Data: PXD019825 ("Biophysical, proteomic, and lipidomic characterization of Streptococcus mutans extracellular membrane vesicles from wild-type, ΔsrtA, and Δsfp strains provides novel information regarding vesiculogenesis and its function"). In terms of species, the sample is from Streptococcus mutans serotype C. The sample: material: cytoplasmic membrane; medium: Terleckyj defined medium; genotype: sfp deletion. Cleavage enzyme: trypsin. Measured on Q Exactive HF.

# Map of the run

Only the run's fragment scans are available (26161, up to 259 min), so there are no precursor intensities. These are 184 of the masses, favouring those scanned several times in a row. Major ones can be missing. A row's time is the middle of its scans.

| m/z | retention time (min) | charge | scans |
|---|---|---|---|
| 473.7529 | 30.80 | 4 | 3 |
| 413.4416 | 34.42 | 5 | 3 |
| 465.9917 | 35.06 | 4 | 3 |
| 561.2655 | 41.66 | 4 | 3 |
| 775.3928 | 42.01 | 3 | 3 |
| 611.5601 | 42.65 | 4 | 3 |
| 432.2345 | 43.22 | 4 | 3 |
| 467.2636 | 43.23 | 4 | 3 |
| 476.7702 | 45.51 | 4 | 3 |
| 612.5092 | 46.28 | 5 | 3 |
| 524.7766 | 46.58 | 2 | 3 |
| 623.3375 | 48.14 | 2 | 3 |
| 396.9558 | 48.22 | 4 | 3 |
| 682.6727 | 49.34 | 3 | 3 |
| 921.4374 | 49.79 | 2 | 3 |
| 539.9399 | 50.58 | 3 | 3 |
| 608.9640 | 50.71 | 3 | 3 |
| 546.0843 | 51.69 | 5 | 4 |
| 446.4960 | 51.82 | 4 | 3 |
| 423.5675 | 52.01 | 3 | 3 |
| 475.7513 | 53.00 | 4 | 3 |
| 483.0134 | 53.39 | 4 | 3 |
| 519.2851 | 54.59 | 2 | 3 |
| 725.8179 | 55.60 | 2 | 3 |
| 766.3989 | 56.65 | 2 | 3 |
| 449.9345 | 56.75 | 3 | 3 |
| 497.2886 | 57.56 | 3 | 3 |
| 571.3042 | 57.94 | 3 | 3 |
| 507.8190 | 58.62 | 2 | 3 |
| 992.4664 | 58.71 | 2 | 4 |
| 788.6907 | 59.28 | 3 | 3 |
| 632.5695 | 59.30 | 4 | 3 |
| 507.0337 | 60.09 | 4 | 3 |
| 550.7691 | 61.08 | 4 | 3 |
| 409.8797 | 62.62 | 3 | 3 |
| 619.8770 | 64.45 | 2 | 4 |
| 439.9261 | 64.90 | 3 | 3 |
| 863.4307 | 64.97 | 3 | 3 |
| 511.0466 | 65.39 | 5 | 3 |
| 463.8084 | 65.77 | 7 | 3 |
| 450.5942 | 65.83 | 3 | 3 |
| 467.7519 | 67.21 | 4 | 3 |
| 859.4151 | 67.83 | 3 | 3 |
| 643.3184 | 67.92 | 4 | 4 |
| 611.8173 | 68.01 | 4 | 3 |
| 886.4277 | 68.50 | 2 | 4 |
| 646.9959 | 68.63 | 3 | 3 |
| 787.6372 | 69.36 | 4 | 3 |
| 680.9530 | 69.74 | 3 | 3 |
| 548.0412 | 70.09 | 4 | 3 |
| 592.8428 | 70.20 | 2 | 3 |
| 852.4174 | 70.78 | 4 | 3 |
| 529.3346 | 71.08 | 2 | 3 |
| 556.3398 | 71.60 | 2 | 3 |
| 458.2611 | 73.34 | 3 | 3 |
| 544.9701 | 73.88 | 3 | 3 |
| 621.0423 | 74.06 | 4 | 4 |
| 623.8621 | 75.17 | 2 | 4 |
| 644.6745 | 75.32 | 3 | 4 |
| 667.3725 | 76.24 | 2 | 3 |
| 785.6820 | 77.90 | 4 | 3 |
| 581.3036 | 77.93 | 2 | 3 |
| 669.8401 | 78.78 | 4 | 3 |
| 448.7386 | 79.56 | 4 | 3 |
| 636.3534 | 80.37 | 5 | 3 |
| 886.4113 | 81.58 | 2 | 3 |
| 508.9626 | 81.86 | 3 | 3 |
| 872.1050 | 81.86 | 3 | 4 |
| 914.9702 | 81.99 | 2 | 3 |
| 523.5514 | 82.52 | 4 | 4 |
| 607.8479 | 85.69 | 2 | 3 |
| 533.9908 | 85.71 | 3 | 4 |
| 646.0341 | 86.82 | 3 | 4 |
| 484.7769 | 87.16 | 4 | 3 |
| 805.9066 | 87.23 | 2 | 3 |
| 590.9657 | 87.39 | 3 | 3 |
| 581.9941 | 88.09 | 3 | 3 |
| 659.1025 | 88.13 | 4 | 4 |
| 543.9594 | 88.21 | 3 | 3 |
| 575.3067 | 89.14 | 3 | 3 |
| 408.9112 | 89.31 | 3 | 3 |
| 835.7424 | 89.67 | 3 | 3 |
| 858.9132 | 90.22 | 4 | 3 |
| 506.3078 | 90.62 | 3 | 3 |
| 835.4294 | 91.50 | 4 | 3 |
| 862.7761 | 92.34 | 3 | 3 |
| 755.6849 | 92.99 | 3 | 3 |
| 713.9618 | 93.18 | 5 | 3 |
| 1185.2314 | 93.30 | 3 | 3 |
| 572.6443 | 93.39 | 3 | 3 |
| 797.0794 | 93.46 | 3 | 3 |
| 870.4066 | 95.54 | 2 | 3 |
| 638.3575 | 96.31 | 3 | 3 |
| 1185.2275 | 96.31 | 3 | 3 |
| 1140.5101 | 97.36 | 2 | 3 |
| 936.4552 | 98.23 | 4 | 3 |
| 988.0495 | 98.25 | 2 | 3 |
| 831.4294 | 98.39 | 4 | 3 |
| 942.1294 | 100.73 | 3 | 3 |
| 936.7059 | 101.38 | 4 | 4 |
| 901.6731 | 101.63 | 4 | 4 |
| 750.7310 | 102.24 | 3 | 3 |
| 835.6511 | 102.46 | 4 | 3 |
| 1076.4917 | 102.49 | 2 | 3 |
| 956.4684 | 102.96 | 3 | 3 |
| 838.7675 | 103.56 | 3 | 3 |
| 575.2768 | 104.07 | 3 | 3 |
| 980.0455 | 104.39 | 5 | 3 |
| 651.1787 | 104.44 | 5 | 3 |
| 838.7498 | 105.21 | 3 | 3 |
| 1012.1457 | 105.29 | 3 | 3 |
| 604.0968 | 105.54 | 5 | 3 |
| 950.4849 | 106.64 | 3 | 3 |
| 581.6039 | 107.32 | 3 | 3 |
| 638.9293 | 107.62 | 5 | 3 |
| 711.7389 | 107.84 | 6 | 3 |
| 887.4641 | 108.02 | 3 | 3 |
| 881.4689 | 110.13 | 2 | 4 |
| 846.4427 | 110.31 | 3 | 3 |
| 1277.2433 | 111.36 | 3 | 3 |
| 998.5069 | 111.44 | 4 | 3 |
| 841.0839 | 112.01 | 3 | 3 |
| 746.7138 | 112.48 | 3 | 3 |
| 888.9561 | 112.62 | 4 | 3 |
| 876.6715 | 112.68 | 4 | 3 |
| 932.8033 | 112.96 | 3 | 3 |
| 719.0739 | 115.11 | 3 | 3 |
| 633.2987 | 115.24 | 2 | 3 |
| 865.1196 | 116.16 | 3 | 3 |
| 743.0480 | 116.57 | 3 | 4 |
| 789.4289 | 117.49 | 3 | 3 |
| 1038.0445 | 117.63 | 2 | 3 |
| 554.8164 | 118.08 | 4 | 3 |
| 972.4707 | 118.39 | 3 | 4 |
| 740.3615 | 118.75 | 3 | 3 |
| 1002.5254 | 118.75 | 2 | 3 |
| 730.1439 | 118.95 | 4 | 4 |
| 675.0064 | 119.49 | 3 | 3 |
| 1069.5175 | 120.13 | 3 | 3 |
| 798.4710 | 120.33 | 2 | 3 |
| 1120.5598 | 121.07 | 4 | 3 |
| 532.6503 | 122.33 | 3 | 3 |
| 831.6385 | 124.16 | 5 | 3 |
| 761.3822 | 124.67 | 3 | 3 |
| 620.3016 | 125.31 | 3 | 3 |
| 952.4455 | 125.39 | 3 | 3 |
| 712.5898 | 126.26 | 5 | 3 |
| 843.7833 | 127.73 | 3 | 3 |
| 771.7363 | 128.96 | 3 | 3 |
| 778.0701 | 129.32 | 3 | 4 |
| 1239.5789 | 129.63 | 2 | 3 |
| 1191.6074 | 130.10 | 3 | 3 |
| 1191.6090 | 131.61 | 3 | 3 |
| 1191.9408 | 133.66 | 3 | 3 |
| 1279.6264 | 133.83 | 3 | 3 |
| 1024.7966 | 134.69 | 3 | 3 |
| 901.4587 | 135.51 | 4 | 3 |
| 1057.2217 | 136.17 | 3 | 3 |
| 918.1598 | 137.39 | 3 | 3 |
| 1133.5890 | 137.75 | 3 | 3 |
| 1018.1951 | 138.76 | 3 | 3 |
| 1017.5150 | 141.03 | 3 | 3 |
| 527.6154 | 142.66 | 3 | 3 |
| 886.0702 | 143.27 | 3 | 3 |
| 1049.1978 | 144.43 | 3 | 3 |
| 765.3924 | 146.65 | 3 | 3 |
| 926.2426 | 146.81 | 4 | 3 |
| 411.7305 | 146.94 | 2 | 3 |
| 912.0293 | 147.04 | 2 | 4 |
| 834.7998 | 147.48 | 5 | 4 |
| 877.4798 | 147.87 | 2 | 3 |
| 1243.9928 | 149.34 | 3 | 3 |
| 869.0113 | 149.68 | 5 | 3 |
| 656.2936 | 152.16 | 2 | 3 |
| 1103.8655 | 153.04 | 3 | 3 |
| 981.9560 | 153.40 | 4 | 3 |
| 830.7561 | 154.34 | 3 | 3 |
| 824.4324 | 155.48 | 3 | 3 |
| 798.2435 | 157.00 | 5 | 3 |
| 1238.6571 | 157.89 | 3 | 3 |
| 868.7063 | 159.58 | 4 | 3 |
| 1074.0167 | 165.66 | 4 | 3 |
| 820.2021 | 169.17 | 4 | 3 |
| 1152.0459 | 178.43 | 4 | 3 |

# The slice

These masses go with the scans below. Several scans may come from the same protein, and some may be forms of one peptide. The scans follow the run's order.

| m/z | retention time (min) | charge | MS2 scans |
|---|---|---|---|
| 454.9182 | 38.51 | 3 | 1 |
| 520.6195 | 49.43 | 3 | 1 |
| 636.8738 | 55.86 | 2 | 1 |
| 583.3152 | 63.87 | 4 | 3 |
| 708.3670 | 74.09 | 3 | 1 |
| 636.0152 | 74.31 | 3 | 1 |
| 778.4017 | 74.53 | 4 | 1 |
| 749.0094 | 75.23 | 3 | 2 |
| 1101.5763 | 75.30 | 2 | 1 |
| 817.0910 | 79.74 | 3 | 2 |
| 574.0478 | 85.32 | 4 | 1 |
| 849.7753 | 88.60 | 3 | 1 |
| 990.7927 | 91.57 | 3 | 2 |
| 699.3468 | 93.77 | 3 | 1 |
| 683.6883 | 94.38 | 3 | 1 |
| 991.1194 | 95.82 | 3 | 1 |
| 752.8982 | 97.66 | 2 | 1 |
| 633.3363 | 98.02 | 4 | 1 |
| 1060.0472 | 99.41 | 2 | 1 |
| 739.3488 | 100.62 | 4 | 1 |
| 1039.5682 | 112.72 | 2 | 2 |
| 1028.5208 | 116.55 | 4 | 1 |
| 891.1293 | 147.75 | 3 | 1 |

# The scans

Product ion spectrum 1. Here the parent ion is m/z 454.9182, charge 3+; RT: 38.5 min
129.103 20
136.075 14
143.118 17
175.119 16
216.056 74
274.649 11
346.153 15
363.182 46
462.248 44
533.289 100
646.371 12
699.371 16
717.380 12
Top hit: VSKSDVTIAVGMR
Match probability: 90%
Also possible: none
Annotated peaks:
533.289: y5+
363.182: y3+
462.248: y4+
699.371: b7-H2O+
175.119: y1+
346.153: y3-NH3+
646.371: y6+
717.380: b7+

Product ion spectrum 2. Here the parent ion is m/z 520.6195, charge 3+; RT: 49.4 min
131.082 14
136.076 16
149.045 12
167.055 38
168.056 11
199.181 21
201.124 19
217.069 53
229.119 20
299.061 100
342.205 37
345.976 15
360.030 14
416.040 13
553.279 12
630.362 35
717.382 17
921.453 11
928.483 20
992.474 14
Top hit: IDLIIAGM(+15.99)SPTKER
Match probability: 99%
Also possible: none
Annotated peaks:
342.205: b3+
630.362: y5+
229.119: b2+
928.483: y9-CH4SO+
201.124: a2+
717.382: y6+
992.474: y9+
553.279: y10++
921.453: y8+

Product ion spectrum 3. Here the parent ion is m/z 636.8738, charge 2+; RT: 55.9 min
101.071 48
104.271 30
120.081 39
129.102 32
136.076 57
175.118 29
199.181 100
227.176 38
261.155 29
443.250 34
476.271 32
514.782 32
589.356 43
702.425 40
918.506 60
Top hit: LLQSEIIVETK
Match probability: 90%
Also possible: none
Annotated peaks:
199.181: a2+
918.506: y8+
101.071: imm. Q
589.356: y5+
227.176: b2+
443.250: internal SEII
129.102: y1-H2O+
476.271: y4+
514.782: y9-H2O++

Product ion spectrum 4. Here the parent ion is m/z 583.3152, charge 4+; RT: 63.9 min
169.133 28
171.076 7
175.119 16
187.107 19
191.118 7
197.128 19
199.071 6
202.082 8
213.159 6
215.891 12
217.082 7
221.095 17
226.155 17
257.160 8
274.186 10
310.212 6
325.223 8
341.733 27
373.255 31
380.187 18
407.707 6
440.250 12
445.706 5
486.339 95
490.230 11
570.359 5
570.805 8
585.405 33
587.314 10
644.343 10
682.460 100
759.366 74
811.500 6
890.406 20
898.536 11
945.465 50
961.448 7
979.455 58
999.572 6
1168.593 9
Top hit: KKEIAFSNSYYTSEPVLVVR
Match probability: 99%
Also possible: none
Annotated peaks:
682.460: y6+
486.339: y4+
585.405: y5+
373.255: y3+
169.133: internal PV-CO
341.733: y6++
197.128: internal PV
175.119: y1+
898.536: y8+
274.186: y2+
1168.593: b10+
257.160: y2-NH3+
202.082: internal SN
217.082: internal SE
811.500: y7+
199.071: internal SE-H2O
310.212: internal PVL
999.572: y9+
213.159: internal VL
570.359: b5+

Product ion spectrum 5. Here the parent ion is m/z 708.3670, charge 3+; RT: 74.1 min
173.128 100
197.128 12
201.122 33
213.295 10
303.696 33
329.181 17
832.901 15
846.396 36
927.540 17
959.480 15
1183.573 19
Top hit: SLQIQQEISHLNSQINDR
Match probability: 90%
Also possible: none
Annotated peaks:
173.128: a2+
846.396: y7+
201.122: b2+
1183.573: y10+
329.181: b3+
832.901: y14-NH3++
959.480: y8+

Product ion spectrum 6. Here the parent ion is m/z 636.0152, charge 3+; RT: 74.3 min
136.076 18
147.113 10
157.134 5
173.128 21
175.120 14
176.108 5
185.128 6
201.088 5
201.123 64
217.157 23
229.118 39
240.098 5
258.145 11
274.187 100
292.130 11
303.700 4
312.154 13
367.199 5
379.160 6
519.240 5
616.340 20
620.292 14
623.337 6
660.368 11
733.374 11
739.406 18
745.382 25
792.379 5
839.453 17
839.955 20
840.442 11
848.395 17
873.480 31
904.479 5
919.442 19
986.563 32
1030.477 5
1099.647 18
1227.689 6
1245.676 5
Top hit: VETVSYQLLKEGVADVR
Match probability: 99%
Also possible: none
Annotated peaks:
274.187: y2+
201.123: a2+
229.118: b2+
986.563: y9+
873.480: y8+
745.382: y7+
616.340: y6+
839.955: y15++ 13C
1099.647: y10+
136.076: imm. Y
739.406: y13++
839.453: y15++
175.120: y1+
312.154: b3-H2O+
258.145: internal KE
292.130: internal YQ
379.160: internal SYQ

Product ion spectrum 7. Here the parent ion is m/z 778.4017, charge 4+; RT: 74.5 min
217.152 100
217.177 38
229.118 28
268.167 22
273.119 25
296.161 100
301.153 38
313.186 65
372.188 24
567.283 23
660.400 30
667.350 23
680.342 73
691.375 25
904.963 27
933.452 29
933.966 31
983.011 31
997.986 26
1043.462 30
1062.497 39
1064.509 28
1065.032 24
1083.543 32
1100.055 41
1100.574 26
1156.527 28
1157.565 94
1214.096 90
Top hit: QALASNVIDAYVSERPEALSSTKANSNFK
Match probability: 90%
Also possible: none
Annotated peaks:
296.161: b3-NH3+
1157.565: y21++
1214.096: y22++
680.342: y6+
313.186: b3+
1100.055: y20++
301.153: internal SNV
1083.543: y10+
983.011: y18++
933.452: y26+++
229.118: internal ID
273.119: internal ASN
372.188: internal ASNV
667.350: b7-NH3+
567.283: b6-H2O+

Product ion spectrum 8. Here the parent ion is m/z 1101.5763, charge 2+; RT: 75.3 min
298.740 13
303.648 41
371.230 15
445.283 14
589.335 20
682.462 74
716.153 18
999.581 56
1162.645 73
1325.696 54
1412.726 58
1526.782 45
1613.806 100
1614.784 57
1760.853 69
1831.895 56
Top hit: KEIAFSNSYYTSEPVLVVR
Match probability: 99%
Also possible: none
Annotated peaks:
1613.806: y14+
682.462: y6+
1162.645: y10+
1760.853: y15+
1412.726: y12+
999.581: y9+
1831.895: y16+
1325.696: y11+
1526.782: y13+
589.335: b5+
371.230: b3+

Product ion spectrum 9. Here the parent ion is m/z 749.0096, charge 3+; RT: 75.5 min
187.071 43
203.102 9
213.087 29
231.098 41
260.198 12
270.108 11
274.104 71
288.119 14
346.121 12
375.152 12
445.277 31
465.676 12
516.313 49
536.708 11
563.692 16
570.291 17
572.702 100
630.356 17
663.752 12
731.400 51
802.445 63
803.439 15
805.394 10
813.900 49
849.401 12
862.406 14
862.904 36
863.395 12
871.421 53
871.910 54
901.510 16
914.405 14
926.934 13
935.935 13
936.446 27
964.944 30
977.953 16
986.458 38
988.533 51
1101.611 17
Top hit: EGEGDIC(+57.02)QDC(+57.02)HKWQNLKK
Match probability: 60%
Also possible: none
Annotated peaks:
813.900: y12-H2O++
187.071: b2+
288.119: a3+

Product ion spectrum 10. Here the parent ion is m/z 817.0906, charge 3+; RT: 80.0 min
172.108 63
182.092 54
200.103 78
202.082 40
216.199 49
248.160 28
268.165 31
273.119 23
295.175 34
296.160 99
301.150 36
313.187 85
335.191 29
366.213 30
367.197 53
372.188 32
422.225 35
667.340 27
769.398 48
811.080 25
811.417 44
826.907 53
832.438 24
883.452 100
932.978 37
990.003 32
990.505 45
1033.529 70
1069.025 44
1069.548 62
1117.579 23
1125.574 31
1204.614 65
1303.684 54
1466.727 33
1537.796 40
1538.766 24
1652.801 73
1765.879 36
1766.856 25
Compared with scan 7, the neutral mass is about 661.33 Da lighter. Recurring here: that scan's b3+. Shifted by that mass, divided by the ion's charge: scan 7's y10+ to 422.225 (y4+ here), y20++ to 769.398 (y14++ here), y21++ to 826.907 (y15++ here), y22++ to 883.452 (y16++ here).
Top hit: QALASNVIDAYVSERPEALSSTK
Match probability: 99%
Also possible: none
Annotated peaks:
883.452: y16++
296.160: b3-NH3+
313.187: b3+
200.103: b2+
1652.801: y15+
1033.529: y19++
1204.614: y11+
172.108: a2+
1303.684: y12+
182.092: b2-H2O+
367.197: b4-NH3+
826.907: y15++
769.398: y14++
990.505: y18++ 13C
811.417: parent-NH3+++
1069.025: y20++
1537.796: y14+
202.082: internal SN
932.978: y17++
301.150: internal SNV
1765.879: y16+
422.225: y4+
295.175: b3-H2O+
1466.727: y13+
990.003: y18++
372.188: internal ASNV
1125.574: y21++
366.213: b4-H2O+
335.191: y3+
248.160: y2+
667.340: b7-NH3+
811.080: parent-H2O+++
832.438: y8+
1117.579: y10+
273.119: internal ASN

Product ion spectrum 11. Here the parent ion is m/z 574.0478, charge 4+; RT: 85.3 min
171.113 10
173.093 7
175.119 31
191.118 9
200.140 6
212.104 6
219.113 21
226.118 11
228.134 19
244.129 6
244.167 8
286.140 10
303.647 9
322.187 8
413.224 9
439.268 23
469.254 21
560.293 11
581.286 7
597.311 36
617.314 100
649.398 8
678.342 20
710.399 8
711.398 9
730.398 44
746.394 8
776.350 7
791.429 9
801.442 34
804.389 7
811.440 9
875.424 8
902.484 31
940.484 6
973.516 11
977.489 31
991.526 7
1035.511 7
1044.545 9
Top hit: GGIFAVDKGQFEAATALGFTHR
Match probability: 90%
Also possible: none
Annotated peaks:
617.314: y5+
730.398: y6+
801.442: y7+
902.484: y8+
175.119: y1+
219.113: internal FA
228.134: b3+
560.293: y4+
973.516: b10+
286.140: internal AVD
171.113: internal GI
191.118: internal FA-CO
1044.545: y10+
413.224: y3+
173.093: internal AT
200.140: a3+
244.129: internal DK
Likely also present: KPNVPIEETLQFFR (3+, m/z 573.31): y2+ 322.187, b4+ 439.268, y3+ 469.254, y4+ 597.311, b6+ 649.398, y5+ 710.399, y6+ 811.440, y7+ 940.484

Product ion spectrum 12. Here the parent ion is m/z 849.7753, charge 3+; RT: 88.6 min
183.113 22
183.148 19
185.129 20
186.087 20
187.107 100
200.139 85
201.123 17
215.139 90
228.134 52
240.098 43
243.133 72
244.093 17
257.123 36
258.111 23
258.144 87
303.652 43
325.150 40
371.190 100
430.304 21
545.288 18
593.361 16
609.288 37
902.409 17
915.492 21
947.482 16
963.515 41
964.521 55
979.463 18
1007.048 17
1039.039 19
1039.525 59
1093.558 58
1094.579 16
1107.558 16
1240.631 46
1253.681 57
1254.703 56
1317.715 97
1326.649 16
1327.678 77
Top hit: IEQVNAALDQFPLKEQISLM(+15.99)DK with an M+1 precursor
Match probability: 40%
Also possible: IEQVN(+0.98)AALDQFPLKEQISLM(+15.99)DK - 35%; IEQVNAALDQ(+0.98)FPLKEQISLM(+15.99)DK - 10%
Annotated peaks (best match):
371.190: b3+
1317.715: y11+
215.139: a2+
243.133: b2+
609.288: y5+
257.123: internal NAA
1039.039: y18++
545.288: y9-H2O++
979.463: y8+
1326.649: b12+
1107.558: y9+

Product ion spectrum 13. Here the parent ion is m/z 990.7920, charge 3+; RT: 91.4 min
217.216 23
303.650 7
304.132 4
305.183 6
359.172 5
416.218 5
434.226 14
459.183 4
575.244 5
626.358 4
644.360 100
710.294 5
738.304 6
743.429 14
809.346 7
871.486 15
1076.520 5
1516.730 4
Top hit: VGM(+15.99)EAAYAPFNWTQDNSSNGAVPIEGTK
Match probability: 90%
Also possible: none
Annotated peaks:
644.360: y6+
871.486: y9+
434.226: y4+
743.429: y7+
809.346: b8+
305.183: y3+
738.304: b7+
359.172: internal PFN
575.244: b6+
416.218: y4-H2O+
1516.730: y15+
459.183: internal TQDN
626.358: y6-H2O+
304.132: b3+

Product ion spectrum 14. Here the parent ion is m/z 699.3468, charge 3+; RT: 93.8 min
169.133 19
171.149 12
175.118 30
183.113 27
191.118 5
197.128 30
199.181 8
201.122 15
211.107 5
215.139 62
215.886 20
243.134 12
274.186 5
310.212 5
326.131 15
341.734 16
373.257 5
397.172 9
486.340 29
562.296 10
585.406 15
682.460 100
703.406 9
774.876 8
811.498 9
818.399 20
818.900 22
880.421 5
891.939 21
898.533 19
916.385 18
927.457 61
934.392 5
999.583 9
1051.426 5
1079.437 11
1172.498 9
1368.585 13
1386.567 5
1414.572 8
Top hit: no peptide assigned

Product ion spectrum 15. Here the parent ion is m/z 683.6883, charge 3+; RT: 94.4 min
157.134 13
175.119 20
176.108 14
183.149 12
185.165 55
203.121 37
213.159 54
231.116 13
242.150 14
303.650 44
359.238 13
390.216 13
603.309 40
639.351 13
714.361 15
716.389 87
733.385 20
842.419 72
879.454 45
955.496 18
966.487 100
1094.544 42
Top hit: LM(+15.99)RPEAQIQSYIEDALR
Match probability: 99%
Also possible: none
Annotated peaks:
966.487: y8+
716.389: y6+
842.419: b7+
879.454: y7+
1094.544: y9+
603.309: y5+
175.119: y1+
955.496: b8+
714.361: b6+
242.150: internal QI
359.238: y3+

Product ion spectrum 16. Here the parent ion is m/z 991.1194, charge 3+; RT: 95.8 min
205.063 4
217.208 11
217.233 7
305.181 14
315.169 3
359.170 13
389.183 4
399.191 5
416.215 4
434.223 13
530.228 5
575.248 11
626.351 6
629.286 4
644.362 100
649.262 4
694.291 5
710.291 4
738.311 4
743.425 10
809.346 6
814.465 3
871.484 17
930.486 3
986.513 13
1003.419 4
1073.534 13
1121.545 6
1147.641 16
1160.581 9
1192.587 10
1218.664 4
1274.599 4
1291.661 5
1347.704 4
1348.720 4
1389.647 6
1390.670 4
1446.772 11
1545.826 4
Relative to scan 13, this peptide measures about 0.98 Da heavier. Shared peaks include scan 13's b6+, b7+, b8+, y3+, y4+, y6+, y7+ and y9+.
Top hit: VGM(+15.99)EAAYAPFNWTQDNSSN(+0.98)GAVPIEGTK
Match probability: 99%
Also possible: none
Annotated peaks:
644.362: y6+
871.484: y9+
305.181: y3+
986.513: y10+
434.223: y4+
359.170: internal PFN
575.248: b6+
743.425: y7+
1160.581: y12+
809.346: b8+
1389.647: y14+
626.351: y6-H2O+
738.311: b7+
416.215: y4-H2O+
205.063: internal GM(+15.99)
814.465: y8+

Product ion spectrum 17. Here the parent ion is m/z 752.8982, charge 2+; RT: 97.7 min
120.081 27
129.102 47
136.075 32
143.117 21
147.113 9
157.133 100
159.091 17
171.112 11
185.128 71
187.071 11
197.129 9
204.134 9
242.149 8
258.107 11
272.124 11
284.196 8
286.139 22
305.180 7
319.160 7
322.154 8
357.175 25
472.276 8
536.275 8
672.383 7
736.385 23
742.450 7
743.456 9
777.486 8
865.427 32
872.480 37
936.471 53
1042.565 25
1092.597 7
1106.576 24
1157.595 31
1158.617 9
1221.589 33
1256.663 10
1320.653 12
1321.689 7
Top hit: AIVDGLAESIM(+15.99)ELK
Match probability: 99%
Also possible: none
Annotated peaks:
157.133: a2+
185.128: b2+
936.471: y8+
129.102: y1-H2O+
1221.589: y11+
865.427: y7+
1157.595: y11-CH4SO+
357.175: internal DGLA
1106.576: y10+
736.385: y6+
286.139: internal DGL
143.117: internal GL-CO
1320.653: y12+
171.112: internal GL
272.124: internal VDG
1256.663: y12-CH4SO+
147.113: y1+
536.275: y4+
472.276: y4-CH4SO+
284.196: b3+
242.149: internal GLA

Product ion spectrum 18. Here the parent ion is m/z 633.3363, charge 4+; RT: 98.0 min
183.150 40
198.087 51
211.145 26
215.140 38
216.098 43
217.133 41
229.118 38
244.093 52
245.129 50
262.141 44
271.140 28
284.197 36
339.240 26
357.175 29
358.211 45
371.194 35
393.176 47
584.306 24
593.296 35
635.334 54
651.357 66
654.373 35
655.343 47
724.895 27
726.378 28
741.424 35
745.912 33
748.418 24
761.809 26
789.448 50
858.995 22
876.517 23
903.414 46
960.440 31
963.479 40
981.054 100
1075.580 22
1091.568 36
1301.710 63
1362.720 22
Top hit: IEQVNAALDQFPLKEQISLMDK
Match probability: 99%
Also possible: none
Annotated peaks:
651.357: y11++
1301.710: y11+
393.176: y3+
655.343: b6+
358.211: internal FPL
262.141: y2+
963.479: y8+
215.140: a2+
1091.568: y9+
593.296: y5+
371.194: b3+
357.175: internal EQV
726.378: b7+
724.895: y12++
339.240: internal PLK
584.306: b5+

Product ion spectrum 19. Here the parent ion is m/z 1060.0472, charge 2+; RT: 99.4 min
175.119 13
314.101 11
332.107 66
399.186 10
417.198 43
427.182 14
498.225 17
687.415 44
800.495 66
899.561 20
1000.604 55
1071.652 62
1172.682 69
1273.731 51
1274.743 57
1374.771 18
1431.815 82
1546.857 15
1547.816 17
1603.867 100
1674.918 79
Top hit: TNDIAGDGTTTATVLTQAIVR with an M+1 precursor
Match probability: 90%
Also possible: none
Annotated peaks:
1603.867: y16+
1431.815: y14+
1674.918: y17+
1172.682: y11+
800.495: y7+
1071.652: y10+
1274.743: y12+ 13C
1000.604: y9+
1273.731: y12+
687.415: y6+
899.561: y8+
1374.771: y13+
498.225: b5-NH3+
1546.857: y15+
427.182: b4-NH3+
175.119: y1+
314.101: b3-NH3+

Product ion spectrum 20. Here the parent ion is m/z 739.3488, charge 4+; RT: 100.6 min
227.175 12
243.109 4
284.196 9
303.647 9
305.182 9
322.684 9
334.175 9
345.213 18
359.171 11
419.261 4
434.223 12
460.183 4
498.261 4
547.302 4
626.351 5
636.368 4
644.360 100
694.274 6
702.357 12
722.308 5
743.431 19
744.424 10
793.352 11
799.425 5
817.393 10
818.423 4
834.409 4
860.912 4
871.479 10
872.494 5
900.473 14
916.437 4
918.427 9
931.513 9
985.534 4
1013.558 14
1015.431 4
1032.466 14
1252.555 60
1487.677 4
Relative to scan 13, the neutral mass is about 15.99 Da lighter. Shared peaks include that scan's y3+, y4+, y6+, y7+ and y9+. Shifted by that mass: that scan's b7+ to 722.308, b8+ to 793.352.
Top hit: VGMEAAYAPFNWTQDNSSNGAVPIEGTK
Match probability: 90%
Also possible: none
Annotated peaks:
644.360: y6+
743.431: y7+
434.223: y4+
359.171: internal PFN
793.352: b8+
871.479: y9+
322.684: y6++
305.182: y3+
626.351: y6-H2O+
722.308: b7+
243.109: internal NGA
985.534: y10+
547.302: y5+
Likely also present: LGYVSLEFAQQSNDDYLLTYKYPTK (4+, m/z 739.87): b3+ 334.175, y3+ 345.213, y5+ 636.368, y8+ 1013.558

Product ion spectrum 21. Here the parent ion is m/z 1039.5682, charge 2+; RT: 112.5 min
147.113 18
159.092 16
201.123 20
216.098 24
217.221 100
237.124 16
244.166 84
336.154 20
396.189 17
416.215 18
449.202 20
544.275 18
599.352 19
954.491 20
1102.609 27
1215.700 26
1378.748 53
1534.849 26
Top hit: VTSQQGVYLYNLINQIPK
Match probability: 99%
Also possible: none
Annotated peaks:
244.166: y2+
1378.748: y11+
1102.609: y9+
1534.849: y13+
1215.700: y10+
216.098: internal SQ
201.123: b2+
599.352: y5+
544.275: b5+
147.113: y1+
416.215: b4+

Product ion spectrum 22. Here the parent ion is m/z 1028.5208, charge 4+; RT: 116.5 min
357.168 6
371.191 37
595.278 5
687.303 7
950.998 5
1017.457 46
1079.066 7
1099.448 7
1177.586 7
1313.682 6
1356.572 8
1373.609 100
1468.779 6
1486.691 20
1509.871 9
Top hit: IEQVNAALDQFPLKEQISLMDKIIPMQPSQNNSDQK
Match probability: 60%
Also possible: none
Annotated peaks:
1373.609: y12+
1017.457: y9+
371.191: b3+
1486.691: y13+
1356.572: y12-NH3+
687.303: y12++

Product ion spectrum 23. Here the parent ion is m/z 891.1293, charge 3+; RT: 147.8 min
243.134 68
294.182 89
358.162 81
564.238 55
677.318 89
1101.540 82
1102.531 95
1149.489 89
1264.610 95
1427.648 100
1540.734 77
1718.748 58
Top hit: LGIYTIEDLLLYYPFRYEDFK
Match probability: 90%
Also possible: none
Annotated peaks:
1427.648: y10+
1264.610: y9+
294.182: y2+
1101.540: y8+
358.162: internal IED
1540.734: y11+
243.134: internal IE

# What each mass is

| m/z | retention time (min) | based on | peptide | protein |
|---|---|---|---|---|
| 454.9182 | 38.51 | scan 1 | VSKSDVTIAVGMR | ABC transporter substrate-binding protein/permease (A0AAX1K1S9) |
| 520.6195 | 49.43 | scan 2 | IDLIIAGM(+15.99)SPTKER | ABC transporter substrate-binding protein/permease (A0AAX1K1S9) |
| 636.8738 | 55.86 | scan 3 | LLQSEIIVETK | SPFH domain-containing protein (A0AAX1K0Y4) |
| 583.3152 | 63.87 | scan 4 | KKEIAFSNSYYTSEPVLVVR | ABC transporter substrate-binding protein/permease (A0AAX1K1S9) |
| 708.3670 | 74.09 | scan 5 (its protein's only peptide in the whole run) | SLQIQQEISHLNSQINDR | ftsL (rests on one peptide) |
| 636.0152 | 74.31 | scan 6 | VETVSYQLLKEGVADVR | YehR family protein (A0AAX1K351) |
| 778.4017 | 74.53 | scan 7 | QALASNVIDAYVSERPEALSSTKANSNFK | ABC transporter substrate-binding protein/permease (A0AAX1K1S9) |
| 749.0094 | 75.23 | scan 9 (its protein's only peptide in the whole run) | EGEGDIC(+57.02)QDC(+57.02)HKWQNLKK (uncertain) | ComF family protein (A0AAX1JZS1), if the peptide is right (rests on one peptide) |
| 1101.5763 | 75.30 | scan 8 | KEIAFSNSYYTSEPVLVVR | ABC transporter substrate-binding protein/permease (A0AAX1K1S9) |
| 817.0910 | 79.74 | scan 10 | QALASNVIDAYVSERPEALSSTK | ABC transporter substrate-binding protein/permease (A0AAX1K1S9) |
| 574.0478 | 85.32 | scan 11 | GGIFAVDKGQFEAATALGFTHR | ABC transporter substrate-binding protein/permease (A0AAX1K1S9) |
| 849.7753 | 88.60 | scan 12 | IEQVNAALDQFPLKEQISLM(+15.99)DK with an M+1 precursor (modification uncertain) | ABC transporter substrate-binding protein/permease (A0AAX1K1S9) |
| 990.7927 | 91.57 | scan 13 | VGM(+15.99)EAAYAPFNWTQDNSSNGAVPIEGTK | ABC transporter substrate-binding protein/permease (A0AAX1K1S9) |
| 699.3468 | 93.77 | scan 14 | no label | - |
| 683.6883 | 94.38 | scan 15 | LM(+15.99)RPEAQIQSYIEDALR | SPFH domain-containing protein (A0AAX1K0Y4) |
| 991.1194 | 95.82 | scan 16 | VGM(+15.99)EAAYAPFNWTQDNSSN(+0.98)GAVPIEGTK | ABC transporter substrate-binding protein/permease (A0AAX1K1S9) |
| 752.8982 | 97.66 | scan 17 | AIVDGLAESIM(+15.99)ELK | SPFH domain-containing protein (A0AAX1K0Y4) |
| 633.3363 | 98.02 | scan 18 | IEQVNAALDQFPLKEQISLMDK | ABC transporter substrate-binding protein/permease (A0AAX1K1S9) |
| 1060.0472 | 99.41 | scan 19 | TNDIAGDGTTTATVLTQAIVR with an M+1 precursor | groEL |
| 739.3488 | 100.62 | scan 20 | VGMEAAYAPFNWTQDNSSNGAVPIEGTK | ABC transporter substrate-binding protein/permease (A0AAX1K1S9) |
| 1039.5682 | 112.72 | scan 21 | VTSQQGVYLYNLINQIPK | ABC transporter substrate-binding protein/permease (A0AAX1K1S9) |
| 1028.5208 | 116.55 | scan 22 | IEQVNAALDQFPLKEQISLMDKIIPMQPSQNNSDQK (uncertain) | ABC transporter substrate-binding protein/permease (A0AAX1K1S9), if the peptide is right |
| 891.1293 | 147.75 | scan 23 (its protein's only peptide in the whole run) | LGIYTIEDLLLYYPFRYEDFK | recG (rests on one peptide) |

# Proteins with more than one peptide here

- Scans 1, 2, 4, 7, 8, 10, 11, 12, 13, 16, 18, 20 and 21: 10 peptides of ABC transporter substrate-binding protein/permease (IGS65_006610, A0AAX1K1S9). These scans cover residues 30-57, 98-131, 150-167, 182-210, 220-232, 238-259 and 399-420 of its 517 residues. Scan 22 may belong here too.
- Scans 3, 15 and 17: 3 peptides of SPFH domain-containing protein (IGS65_006640, A0AAX1K0Y4). These scans cover residues 66-76, 105-121 and 224-237 of its 295 residues.